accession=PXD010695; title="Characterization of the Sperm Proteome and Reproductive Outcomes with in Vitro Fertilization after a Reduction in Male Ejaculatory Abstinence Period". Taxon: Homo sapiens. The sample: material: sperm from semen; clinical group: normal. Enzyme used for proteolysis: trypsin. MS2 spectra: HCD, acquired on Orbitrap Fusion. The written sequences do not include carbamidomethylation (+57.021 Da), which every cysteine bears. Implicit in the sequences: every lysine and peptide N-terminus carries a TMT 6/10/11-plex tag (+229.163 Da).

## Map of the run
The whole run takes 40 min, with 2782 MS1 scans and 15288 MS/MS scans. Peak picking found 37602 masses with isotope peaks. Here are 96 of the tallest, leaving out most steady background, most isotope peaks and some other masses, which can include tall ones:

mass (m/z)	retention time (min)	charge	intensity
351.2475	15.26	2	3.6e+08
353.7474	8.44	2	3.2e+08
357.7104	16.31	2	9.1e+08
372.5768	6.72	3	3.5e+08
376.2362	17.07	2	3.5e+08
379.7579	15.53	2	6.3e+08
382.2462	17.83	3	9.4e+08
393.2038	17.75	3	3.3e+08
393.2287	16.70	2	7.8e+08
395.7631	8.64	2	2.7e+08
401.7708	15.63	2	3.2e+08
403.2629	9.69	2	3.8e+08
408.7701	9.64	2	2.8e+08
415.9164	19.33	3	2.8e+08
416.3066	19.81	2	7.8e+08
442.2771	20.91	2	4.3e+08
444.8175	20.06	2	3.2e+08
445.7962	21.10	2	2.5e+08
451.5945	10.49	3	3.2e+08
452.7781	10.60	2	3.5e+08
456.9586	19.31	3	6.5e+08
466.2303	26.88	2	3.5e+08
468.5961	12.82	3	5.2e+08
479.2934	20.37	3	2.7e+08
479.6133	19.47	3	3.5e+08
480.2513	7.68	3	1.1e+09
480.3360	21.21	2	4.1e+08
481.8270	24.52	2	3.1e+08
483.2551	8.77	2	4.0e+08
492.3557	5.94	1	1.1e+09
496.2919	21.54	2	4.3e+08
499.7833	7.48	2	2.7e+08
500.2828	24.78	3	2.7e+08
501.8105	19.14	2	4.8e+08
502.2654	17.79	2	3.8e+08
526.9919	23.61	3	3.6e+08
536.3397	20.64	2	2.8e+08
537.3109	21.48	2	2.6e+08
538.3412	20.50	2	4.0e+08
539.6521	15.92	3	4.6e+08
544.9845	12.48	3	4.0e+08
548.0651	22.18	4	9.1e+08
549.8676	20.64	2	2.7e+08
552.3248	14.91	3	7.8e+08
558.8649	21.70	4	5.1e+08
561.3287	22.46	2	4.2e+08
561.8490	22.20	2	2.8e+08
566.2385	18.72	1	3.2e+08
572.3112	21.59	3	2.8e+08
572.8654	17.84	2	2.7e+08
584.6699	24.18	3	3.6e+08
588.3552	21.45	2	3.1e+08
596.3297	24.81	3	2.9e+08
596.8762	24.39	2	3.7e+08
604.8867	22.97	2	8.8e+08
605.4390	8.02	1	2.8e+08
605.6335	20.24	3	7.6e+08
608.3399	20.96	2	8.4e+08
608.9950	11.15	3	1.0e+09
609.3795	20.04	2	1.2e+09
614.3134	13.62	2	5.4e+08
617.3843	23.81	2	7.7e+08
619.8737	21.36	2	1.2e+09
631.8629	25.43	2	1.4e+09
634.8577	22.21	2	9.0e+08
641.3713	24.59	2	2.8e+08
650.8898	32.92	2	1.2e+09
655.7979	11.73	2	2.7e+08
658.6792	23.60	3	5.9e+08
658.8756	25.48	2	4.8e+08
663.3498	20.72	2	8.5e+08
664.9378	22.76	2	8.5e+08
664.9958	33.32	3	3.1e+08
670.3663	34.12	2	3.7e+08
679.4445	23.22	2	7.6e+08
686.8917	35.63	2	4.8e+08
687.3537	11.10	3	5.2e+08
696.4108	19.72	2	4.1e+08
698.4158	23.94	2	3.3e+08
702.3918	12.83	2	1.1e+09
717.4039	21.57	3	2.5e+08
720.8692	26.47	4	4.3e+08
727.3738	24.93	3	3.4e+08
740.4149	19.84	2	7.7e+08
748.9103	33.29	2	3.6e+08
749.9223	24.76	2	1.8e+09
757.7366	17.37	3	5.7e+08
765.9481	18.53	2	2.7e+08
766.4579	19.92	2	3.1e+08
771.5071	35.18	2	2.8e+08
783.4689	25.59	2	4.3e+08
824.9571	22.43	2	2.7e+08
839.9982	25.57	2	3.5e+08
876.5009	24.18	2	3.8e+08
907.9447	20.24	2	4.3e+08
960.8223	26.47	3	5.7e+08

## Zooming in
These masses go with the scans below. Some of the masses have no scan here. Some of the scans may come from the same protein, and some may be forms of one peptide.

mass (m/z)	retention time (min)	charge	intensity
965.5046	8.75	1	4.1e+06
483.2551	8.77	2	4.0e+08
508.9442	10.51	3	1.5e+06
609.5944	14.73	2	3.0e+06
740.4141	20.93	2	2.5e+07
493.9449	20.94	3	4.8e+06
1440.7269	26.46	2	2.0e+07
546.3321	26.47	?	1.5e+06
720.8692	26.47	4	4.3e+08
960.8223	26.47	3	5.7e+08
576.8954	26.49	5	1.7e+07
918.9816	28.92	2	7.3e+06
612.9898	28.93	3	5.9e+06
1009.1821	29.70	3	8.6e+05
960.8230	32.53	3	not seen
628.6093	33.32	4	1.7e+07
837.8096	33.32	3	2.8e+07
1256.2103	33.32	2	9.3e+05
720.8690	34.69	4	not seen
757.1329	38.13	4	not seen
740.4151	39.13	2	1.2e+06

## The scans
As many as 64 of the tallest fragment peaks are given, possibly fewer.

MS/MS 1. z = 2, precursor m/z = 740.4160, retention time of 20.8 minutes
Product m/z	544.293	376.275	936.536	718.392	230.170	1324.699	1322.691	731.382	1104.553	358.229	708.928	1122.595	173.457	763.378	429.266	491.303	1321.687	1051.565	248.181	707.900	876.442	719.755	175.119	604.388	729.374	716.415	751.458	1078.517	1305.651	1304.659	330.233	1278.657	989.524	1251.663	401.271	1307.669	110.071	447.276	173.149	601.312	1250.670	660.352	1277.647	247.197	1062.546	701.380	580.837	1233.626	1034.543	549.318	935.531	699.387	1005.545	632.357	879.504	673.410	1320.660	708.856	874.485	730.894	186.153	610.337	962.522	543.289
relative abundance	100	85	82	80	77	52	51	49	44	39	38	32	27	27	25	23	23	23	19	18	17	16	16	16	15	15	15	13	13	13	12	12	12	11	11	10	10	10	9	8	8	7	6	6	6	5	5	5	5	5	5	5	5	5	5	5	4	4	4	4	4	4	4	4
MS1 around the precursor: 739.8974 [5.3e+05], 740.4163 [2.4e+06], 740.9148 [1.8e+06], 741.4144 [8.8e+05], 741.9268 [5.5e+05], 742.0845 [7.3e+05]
Annotation: 230.170: tag ion; 330.233: a1; 358.229: b1; 376.275: y1; 401.271: a2; 429.266: b2; 491.303: y2; 544.293: b3; 601.312: b4; 604.388: y3; 701.380: a5; 729.374: b5; 751.458: y4; 876.442: b6; 936.536: y6; 989.524: b7; 1034.543: y7-NH3; 1051.565: y7; 1104.553: b8; 1122.595: y8
Shortlist:
1. QAN(+0.98)GQFIDK: almost certain
Protein: A-kinase anchor protein 4 (AKAP4, Q5JQC9)

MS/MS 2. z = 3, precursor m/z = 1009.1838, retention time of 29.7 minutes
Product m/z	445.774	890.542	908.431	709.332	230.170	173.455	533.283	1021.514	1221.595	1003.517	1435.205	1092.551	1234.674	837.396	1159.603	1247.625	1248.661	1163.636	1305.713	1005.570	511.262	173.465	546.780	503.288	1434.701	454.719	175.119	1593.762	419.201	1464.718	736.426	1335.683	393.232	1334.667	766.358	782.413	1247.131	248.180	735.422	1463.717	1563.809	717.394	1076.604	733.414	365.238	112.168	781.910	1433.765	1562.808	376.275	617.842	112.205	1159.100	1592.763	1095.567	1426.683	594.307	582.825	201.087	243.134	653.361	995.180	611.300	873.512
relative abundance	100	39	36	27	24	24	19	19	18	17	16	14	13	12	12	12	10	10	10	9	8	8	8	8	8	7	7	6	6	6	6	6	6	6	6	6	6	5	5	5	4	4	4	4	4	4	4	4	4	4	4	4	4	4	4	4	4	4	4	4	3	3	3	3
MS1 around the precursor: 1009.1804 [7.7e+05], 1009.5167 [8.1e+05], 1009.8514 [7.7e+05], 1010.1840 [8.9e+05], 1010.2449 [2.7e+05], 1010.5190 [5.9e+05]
Annotation: 175.119: y1; 201.087: AE internal; 230.170: tag ion; 243.134: EL internal; 365.238: a1; 393.232: b1; 419.201: y3-NH3; 445.774: y5++; 503.288: y6++; 533.283: y4; 594.307: b3; 617.842: y9++; 653.361: y10++; 709.332: b4; 717.394: y11++; 766.358: b5; 781.910: y12++; 782.413: y12++ M+1; 837.396: b6; 873.512: y5-NH3; 890.542: y5; 908.431: b7; 1003.517: parent-NH3+++; 1005.570: y6; 1021.514: b8; 1076.604: y7; 1092.551: b9; 1159.100: y20++; 1163.636: y8; 1221.595: b10; 1234.674: y9; 1247.131: b20++; 1247.625: b20++ M+1; 1305.713: y10; 1334.667: b11; 1433.765: y11; 1463.717: b12; 1464.718: b12 M+1; 1562.808: y12; 1563.809: y12 M+1; 1592.763: b13; 1593.762: b13 M+1
Shortlist:
1. YSNDGAALAELEEQAASAN(+0.98)KPNFR: almost certain
Protein: A-kinase anchor protein 4 (AKAP4, Q5JQC9)

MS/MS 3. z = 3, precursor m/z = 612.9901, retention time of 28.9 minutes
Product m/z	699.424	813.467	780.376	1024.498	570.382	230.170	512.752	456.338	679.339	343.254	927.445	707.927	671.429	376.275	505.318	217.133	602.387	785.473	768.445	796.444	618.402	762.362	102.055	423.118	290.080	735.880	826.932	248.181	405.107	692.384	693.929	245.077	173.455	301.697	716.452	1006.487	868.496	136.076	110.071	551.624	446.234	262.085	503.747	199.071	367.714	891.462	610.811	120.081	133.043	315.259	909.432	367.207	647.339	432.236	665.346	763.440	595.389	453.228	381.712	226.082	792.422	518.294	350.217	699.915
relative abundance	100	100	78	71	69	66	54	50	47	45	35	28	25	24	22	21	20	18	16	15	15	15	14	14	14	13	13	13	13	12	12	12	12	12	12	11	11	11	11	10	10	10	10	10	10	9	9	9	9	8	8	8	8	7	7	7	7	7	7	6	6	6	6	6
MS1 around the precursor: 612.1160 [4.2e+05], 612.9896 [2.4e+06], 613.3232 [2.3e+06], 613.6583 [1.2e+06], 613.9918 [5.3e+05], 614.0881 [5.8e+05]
Annotation: 102.055: immonium E; 120.081: immonium F; 133.043: immonium C(cam); 230.170: tag ion; 245.077: y2-H2O; 262.085: CE-CO internal; 290.080: CE internal; 315.259: a1; 343.254: b1; 405.107: y3-H2O; 423.118: y3; 456.338: b2; 503.747: y6-H2O++; 512.752: y6++; 518.294: KC internal; 570.382: b3; 602.387: PFK internal; 647.339: KCE internal; 671.429: a4; 699.424: b4; 707.927: b8++; 762.362: y4-H2O; 780.376: y4; 785.473: a5; 796.444: b5-NH3; 813.467: b5; 891.462: PFKCE internal; 909.432: y5-H2O; 927.445: y5; 1006.487: y6-H2O; 1024.498: y6
Shortlist:
1. LLNENPFKCED: almost certain
Protein: A-kinase anchor protein 4 (AKAP4, Q5JQC9)

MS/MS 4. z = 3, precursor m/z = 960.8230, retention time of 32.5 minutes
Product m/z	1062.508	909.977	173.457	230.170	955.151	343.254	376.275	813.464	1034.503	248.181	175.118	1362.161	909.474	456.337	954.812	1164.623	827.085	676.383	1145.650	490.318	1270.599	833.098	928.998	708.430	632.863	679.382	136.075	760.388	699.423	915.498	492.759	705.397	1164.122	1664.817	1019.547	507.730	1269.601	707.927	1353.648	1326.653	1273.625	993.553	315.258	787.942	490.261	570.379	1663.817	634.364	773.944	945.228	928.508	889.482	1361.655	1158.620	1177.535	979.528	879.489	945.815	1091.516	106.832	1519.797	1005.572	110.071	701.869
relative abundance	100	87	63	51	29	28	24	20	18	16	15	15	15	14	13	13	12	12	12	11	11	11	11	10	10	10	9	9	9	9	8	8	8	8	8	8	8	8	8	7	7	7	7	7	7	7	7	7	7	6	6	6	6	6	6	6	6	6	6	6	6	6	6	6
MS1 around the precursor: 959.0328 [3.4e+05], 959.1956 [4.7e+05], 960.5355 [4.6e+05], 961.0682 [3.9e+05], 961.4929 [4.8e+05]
Relative to scan 3, this peptide measures about 1043.50 Da heavier. Shared peaks include that scan's b1, b2, b3, b4, b5 and b8++. Shifted by that mass, divided by the ion's charge: scan 3's y6++ to 1034.503 (y13++ here).
Annotation: 230.170: tag ion; 315.258: a1; 343.254: b1; 376.275: y1; 456.337: b2; 490.318: y2; 570.379: b3; 676.383: y4; 699.423: b4; 707.927: b8++; 708.430: b8++ M+1; 787.942: b9++; 813.464: b5; 909.977: b11++; 954.812: parent-H2O+++; 955.151: parent-NH3+++; 1034.503: y13++; 1062.508: y7; 1091.516: y14++; 1177.535: y8; 1269.601: y17++
Shortlist:
1. LLNENPFKCEDPCEGENK: almost certain
Protein: A-kinase anchor protein 4 (AKAP4, Q5JQC9)

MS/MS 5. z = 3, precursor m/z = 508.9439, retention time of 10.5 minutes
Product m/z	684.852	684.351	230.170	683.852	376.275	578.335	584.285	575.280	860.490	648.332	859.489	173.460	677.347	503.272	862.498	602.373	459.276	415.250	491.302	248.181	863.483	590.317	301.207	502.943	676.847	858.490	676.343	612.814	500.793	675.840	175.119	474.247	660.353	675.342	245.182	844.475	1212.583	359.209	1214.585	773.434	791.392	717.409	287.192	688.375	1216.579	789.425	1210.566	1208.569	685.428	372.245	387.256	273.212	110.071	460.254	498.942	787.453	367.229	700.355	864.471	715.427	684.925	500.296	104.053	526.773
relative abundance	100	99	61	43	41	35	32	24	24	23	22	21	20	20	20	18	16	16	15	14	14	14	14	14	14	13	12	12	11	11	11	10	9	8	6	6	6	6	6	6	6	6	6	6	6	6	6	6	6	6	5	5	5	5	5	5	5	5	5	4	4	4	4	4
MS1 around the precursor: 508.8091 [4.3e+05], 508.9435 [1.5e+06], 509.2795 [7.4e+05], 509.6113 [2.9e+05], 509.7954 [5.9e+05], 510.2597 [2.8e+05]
Annotation: 104.053: immonium M; 230.170: tag ion; 273.212: a1; 301.207: b1; 359.209: y4-NH3++; 372.245: b2; 376.275: y1; 459.276: b3; 474.247: b7++; 491.302: y2; 502.943: parent-H2O+++; 503.272: parent-NH3+++; 575.280: b9++; 578.335: y3; 590.317: b4; 612.814: y9++; 677.347: b5; 717.409: y4-NH3; 791.392: b6
Shortlist:
1. AASMSNRSDK: almost certain
Protein: A-kinase anchor protein 4 (AKAP4, Q5JQC9)

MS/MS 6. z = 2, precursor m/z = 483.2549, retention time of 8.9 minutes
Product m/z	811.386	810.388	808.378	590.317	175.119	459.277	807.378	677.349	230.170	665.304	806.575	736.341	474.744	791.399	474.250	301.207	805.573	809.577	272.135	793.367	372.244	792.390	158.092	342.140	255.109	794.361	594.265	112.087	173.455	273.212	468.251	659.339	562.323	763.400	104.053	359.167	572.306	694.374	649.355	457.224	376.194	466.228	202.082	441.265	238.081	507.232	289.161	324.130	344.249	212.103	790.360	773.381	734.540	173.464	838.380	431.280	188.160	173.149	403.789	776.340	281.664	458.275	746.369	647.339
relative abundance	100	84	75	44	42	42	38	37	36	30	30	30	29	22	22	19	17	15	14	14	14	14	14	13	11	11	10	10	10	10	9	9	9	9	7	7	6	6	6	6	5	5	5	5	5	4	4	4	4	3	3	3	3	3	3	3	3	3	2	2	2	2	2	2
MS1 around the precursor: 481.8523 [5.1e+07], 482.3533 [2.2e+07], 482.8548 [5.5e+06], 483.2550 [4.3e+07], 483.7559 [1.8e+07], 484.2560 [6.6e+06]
Against scan 5, the neutral mass is about 559.31 Da lighter. Recurring here: that scan's b1, b2, b3, b4, b5 and b6.
Annotation: 104.053: immonium M; 112.087: immonium R-NH3; 158.092: y1-NH3; 175.119: y1; 202.082: SN internal; 230.170: tag ion; 272.135: y2-NH3; 273.212: a1; 289.161: y2; 301.207: b1; 344.249: a2; 359.167: y3-NH3; 372.244: b2; 376.194: y3; 431.280: a3; 441.265: b3-H2O; 459.277: b3; 474.250: parent-H2O++; 474.744: parent-NH3++; 507.232: y4; 562.323: a4; 572.306: b4-H2O; 590.317: b4; 594.265: y5; 649.355: a5; 659.339: b5-H2O; 665.304: y6; 677.349: b5; 763.400: a6; 773.381: b6-H2O; 791.399: b6
Shortlist:
1. AASMSNR: almost certain
Protein: A-kinase anchor protein 4 (AKAP4, Q5JQC9)

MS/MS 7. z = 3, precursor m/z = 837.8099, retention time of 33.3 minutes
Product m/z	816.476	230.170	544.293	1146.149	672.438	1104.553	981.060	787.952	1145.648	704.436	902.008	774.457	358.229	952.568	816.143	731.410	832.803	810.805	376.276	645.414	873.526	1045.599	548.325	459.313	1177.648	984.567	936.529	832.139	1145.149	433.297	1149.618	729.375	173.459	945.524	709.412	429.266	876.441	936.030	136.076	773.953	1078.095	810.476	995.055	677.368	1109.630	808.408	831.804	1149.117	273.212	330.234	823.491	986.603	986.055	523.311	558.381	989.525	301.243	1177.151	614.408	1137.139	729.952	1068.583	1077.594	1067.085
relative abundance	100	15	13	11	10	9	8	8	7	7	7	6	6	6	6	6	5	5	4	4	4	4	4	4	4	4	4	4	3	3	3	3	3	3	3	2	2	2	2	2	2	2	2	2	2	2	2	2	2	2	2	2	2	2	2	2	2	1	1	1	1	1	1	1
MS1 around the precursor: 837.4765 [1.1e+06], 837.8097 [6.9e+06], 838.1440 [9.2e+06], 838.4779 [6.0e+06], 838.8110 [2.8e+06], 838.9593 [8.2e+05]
Relative to scan 1, this peptide measures about 1031.59 Da heavier. Shared peaks include scan 1's b1, b2, b3, b5, b6, b7, b8 and y1.
Annotation: 230.170: tag ion; 330.234: a1; 358.229: b1; 376.276: y1; 429.266: b2; 459.313: y2-CH4SO; 523.311: y2; 544.293: b3; 558.381: y3-CH4SO; 645.414: y4-CH4SO; 672.438: y8-CH4SO++; 704.436: y8++; 709.412: y4; 729.375: b5; 731.410: b9++; 774.457: y5-CH4SO; 787.952: b10++; 816.476: parent-CH4SO+++; 831.804: parent-H2O+++; 832.139: parent-NH3+++; 873.526: y6-CH4SO; 876.441: b6; 902.008: b12++; 945.524: b13++; 952.568: y13-CH4SO++; 984.567: y13++; 986.055: b14-H2O++; 986.603: y7-CH4SO; 989.525: b7; 995.055: b14++; 1045.599: y15-CH4SO++; 1068.583: b15++; 1077.594: y15++; 1078.095: y15++ M+1; 1104.553: b8
Shortlist:
1. QAN(+0.98)GQFIDKLVESVM(+15.99)K: almost certain
Protein: A-kinase anchor protein 4 (AKAP4, Q5JQC9)

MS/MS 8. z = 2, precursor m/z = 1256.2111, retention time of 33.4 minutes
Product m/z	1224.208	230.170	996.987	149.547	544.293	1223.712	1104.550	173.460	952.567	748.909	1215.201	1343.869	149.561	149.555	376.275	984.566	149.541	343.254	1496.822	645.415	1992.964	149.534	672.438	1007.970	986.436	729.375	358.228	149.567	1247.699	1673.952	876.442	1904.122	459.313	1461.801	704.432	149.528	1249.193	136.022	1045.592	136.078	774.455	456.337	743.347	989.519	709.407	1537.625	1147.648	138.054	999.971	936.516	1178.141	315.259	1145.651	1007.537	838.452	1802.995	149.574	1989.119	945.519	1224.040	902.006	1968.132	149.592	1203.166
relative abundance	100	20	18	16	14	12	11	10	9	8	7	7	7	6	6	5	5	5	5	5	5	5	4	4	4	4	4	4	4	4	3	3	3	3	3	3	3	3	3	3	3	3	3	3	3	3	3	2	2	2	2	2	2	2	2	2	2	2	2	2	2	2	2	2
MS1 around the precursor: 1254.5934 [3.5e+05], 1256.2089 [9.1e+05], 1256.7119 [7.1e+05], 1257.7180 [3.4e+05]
Same neutral mass as scan 7, at another charge and at about the same time. Recurring here: that scan's b7, b8, b12++, b13++, y1, y4, y8++ and y13++.
Annotation: 230.170: tag ion; 358.228: b1; 376.275: y1; 459.313: y2-CH4SO; 544.293: b3; 645.415: y4-CH4SO; 672.438: y8-CH4SO++; 704.432: y8++; 709.407: y4; 729.375: b5; 774.455: y5-CH4SO; 838.452: y5; 876.442: b6; 902.006: b12++; 936.516: b13-H2O++; 945.519: b13++; 952.567: y13-CH4SO++; 984.566: y13++; 989.519: b7; 1104.550: b8; 1224.208: parent-CH4SO++; 1247.699: parent-NH3++; 1343.869: y8-CH4SO; 1461.801: b9; 1673.952: b11; 1802.995: b12; 1904.122: y13-CH4SO; 1968.132: y13; 1989.119: b14
Shortlist:
1. QAN(+0.98)GQFIDKLVESVM(+15.99)K: almost certain
Protein: A-kinase anchor protein 4 (AKAP4, Q5JQC9)

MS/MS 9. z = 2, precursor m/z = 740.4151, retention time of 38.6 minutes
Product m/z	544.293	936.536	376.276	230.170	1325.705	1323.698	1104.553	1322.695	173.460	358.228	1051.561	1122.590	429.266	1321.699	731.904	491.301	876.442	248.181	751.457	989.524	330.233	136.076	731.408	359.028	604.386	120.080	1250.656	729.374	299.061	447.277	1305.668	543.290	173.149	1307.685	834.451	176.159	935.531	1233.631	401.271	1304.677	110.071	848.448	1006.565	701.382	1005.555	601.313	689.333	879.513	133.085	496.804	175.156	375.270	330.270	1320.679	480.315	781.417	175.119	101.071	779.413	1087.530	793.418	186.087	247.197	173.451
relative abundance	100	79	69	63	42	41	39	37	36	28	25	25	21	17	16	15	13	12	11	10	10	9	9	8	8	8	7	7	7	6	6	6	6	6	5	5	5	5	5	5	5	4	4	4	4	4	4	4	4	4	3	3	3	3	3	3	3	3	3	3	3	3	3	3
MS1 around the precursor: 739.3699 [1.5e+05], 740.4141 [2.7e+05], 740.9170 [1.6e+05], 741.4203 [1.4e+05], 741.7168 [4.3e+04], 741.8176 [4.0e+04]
The same precursor as scan 1, but 18 min later. Recurring here: that scan's b8, y1, y2, y3, y4, y6, y7 and y8.
Annotation: 101.071: immonium Q; 120.080: immonium F; 186.087: GQ internal; 230.170: tag ion; 330.233: a1; 358.228: b1; 376.276: y1; 401.271: a2; 429.266: b2; 491.301: y2; 544.293: b3; 601.313: b4; 604.386: y3; 701.382: a5; 729.374: b5; 731.408: parent-H2O++; 731.904: parent-NH3++; 751.457: y4; 848.448: a6; 876.442: b6; 879.513: y5; 936.536: y6; 989.524: b7; 1051.561: y7; 1087.530: b8-NH3; 1104.553: b8; 1122.590: y8
Shortlist:
1. QAN(+0.98)GQFIDK: almost certain
Protein: A-kinase anchor protein 4 (AKAP4, Q5JQC9)

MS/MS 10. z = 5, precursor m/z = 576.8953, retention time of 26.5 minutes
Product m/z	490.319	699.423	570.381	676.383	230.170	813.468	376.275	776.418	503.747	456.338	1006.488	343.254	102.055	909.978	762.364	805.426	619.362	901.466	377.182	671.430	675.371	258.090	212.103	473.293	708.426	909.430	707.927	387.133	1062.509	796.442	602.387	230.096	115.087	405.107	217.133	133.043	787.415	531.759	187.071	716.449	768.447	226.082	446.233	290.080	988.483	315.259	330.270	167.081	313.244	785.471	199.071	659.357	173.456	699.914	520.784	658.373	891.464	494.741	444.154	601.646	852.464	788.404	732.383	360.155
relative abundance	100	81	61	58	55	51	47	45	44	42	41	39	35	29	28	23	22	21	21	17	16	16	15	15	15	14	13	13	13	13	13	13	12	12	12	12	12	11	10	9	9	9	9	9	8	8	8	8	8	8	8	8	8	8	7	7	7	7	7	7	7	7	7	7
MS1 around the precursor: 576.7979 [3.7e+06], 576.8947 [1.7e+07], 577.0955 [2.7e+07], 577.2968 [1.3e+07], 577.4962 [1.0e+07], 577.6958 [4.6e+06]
The same neutral mass as scan 4, in a different charge state, but 6 min earlier. The peaks in common include that scan's b4, b5, b8++, b11++, y1, y2, y4 and y7.
Annotation: 102.055: immonium E; 133.043: immonium C(cam); 187.071: EG internal; 212.103: NP internal; 230.096: PC-CO internal; 230.170: tag ion; 258.090: PC internal; 290.080: CE internal; 315.259: a1; 343.254: b1; 376.275: y1; 387.133: PCE internal; 405.107: CED internal; 444.154: PCEG internal; 456.338: b2; 473.293: y2-NH3; 490.319: y2; 531.759: y7++; 570.381: b3; 602.387: PFK internal; 619.362: y3; 658.373: y4-H2O; 659.357: y4-NH3; 671.430: a4; 676.383: y4; 699.423: b4; 707.927: b8++; 708.426: b8++ M+1; 762.364: KCED internal; 785.471: a5; 787.415: y5-H2O; 788.404: y5-NH3; 796.442: b5-NH3; 805.426: y5; 813.468: b5; 852.464: b10++; 891.464: PFKCE internal; 901.466: b11-NH3++; 909.978: b11++; 1006.488: PFKCED internal; 1062.509: y7
Shortlist:
1. LLNENPFKCEDPCEGENK: almost certain
Protein: A-kinase anchor protein 4 (AKAP4, Q5JQC9)

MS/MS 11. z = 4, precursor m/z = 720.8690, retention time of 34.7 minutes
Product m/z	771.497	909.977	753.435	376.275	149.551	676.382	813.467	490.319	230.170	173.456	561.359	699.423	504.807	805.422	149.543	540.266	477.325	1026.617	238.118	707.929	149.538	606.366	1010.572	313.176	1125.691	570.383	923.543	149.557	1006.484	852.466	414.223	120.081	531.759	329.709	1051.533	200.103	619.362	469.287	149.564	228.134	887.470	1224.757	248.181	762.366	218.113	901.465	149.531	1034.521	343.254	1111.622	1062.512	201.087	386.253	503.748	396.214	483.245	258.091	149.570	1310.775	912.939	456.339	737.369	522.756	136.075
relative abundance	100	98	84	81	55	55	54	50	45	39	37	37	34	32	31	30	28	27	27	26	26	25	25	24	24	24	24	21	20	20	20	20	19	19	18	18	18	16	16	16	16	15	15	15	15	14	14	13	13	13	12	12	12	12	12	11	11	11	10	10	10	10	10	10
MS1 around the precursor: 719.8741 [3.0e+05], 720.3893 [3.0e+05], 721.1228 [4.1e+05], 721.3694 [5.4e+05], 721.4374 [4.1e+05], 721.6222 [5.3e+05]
The same neutral mass as scan 4, at another charge, but 2 min later. The peaks in common include scan 4's b4, b5, b8++, b11++, y1, y2, y4 and y7.
Annotation: 120.081: immonium F; 230.170: tag ion; 343.254: b1; 376.275: y1; 456.339: b2; 490.319: y2; 522.756: y7-H2O++; 531.759: y7++; 570.383: b3; 619.362: y3; 676.382: y4; 699.423: b4; 707.929: b8++; 762.366: KCED internal; 805.422: y5; 813.467: b5; 852.466: b10++; 901.465: b11-NH3++; 909.977: b11++; 1006.484: PFKCED internal; 1062.512: y7
Shortlist:
1. LLNENPFKCEDPCEGENK: almost certain
Protein: A-kinase anchor protein 4 (AKAP4, Q5JQC9)

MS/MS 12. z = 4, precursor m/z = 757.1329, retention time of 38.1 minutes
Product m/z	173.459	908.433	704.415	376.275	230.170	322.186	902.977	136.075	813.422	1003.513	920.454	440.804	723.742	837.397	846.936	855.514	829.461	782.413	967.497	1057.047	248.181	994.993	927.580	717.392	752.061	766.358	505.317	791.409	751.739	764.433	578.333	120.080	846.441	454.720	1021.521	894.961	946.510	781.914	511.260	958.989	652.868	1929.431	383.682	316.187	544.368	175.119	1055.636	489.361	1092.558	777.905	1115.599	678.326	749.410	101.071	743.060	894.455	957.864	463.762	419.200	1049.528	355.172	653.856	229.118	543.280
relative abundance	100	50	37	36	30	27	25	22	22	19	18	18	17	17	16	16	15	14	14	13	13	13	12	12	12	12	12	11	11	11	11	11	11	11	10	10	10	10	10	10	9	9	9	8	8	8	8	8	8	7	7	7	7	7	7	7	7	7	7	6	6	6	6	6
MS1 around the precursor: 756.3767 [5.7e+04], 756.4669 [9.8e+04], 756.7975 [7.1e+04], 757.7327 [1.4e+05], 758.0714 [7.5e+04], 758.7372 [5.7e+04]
The same neutral mass as scan 2, at another charge, but 8 min later. A modification may sit on another residue here, which would move the fragments between the two sites. Shared peaks include that scan's b5, b6, b7, b8, b9, y1, y11++ and y12++.
Annotation: 120.080: immonium F; 136.075: immonium Y; 175.119: y1; 230.170: tag ion; 322.186: y2; 419.200: y3-NH3; 652.868: y10++; 717.392: y11++; 766.358: b5; 781.914: y12++; 782.413: y12++ M+1; 837.397: b6; 846.441: y13++; 846.936: y13++ M+1; 894.455: y14-NH3++; 894.961: y14-NH3++ M+1; 902.977: y14++; 908.433: b7; 958.989: y15-NH3++; 967.497: y15++; 1003.513: b8-H2O; 1021.521: b8; 1092.558: b9
Shortlist:
1. YSNDGAALAELEEQ(+0.98)AASANKPNFR: about even
2. YSNDGAALAELEEQAASANKPN(+0.98)FR: less likely
3. YSNDGAALAELEEQAASAN(+0.98)KPNFR: less likely
The fragments leave the site open.
Protein: A-kinase anchor protein 4 (AKAP4, Q5JQC9)

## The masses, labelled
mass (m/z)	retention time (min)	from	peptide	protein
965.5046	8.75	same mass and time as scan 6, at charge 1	AASMSNR	AKAP4
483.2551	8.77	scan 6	AASMSNR	AKAP4
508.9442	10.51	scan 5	AASMSNRSDK	AKAP4
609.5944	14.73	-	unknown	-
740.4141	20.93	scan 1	QAN(+0.98)GQFIDK	AKAP4
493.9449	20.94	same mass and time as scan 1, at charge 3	QAN(+0.98)GQFIDK	AKAP4
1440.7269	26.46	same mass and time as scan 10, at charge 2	LLNENPFKCEDPCEGENK	AKAP4
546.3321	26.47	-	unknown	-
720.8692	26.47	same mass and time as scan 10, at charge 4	LLNENPFKCEDPCEGENK	AKAP4
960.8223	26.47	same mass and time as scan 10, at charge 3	LLNENPFKCEDPCEGENK	AKAP4
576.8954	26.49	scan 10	LLNENPFKCEDPCEGENK	AKAP4
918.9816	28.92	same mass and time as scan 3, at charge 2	LLNENPFKCED	AKAP4
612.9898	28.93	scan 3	LLNENPFKCED	AKAP4
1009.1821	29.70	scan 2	YSNDGAALAELEEQAASAN(+0.98)KPNFR	AKAP4
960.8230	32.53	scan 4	LLNENPFKCEDPCEGENK	AKAP4
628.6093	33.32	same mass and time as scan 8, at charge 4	QAN(+0.98)GQFIDKLVESVM(+15.99)K	AKAP4
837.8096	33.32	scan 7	QAN(+0.98)GQFIDKLVESVM(+15.99)K	AKAP4
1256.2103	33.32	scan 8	QAN(+0.98)GQFIDKLVESVM(+15.99)K	AKAP4
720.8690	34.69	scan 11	LLNENPFKCEDPCEGENK	AKAP4
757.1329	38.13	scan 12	YSNDGAALAELEEQ(+0.98)AASANKPNFR (site uncertain)	AKAP4
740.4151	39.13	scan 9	QAN(+0.98)GQFIDK	AKAP4

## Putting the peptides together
- Scans 1, 2, 3, 4, 5, 6, 7, 8, 9, 10, 11 and 12: 7 peptides of A-kinase anchor protein 4 (AKAP4, Q5JQC9). These scans cover residues 637-654, 663-672, 691-706 and 714-737 of its 854 residues.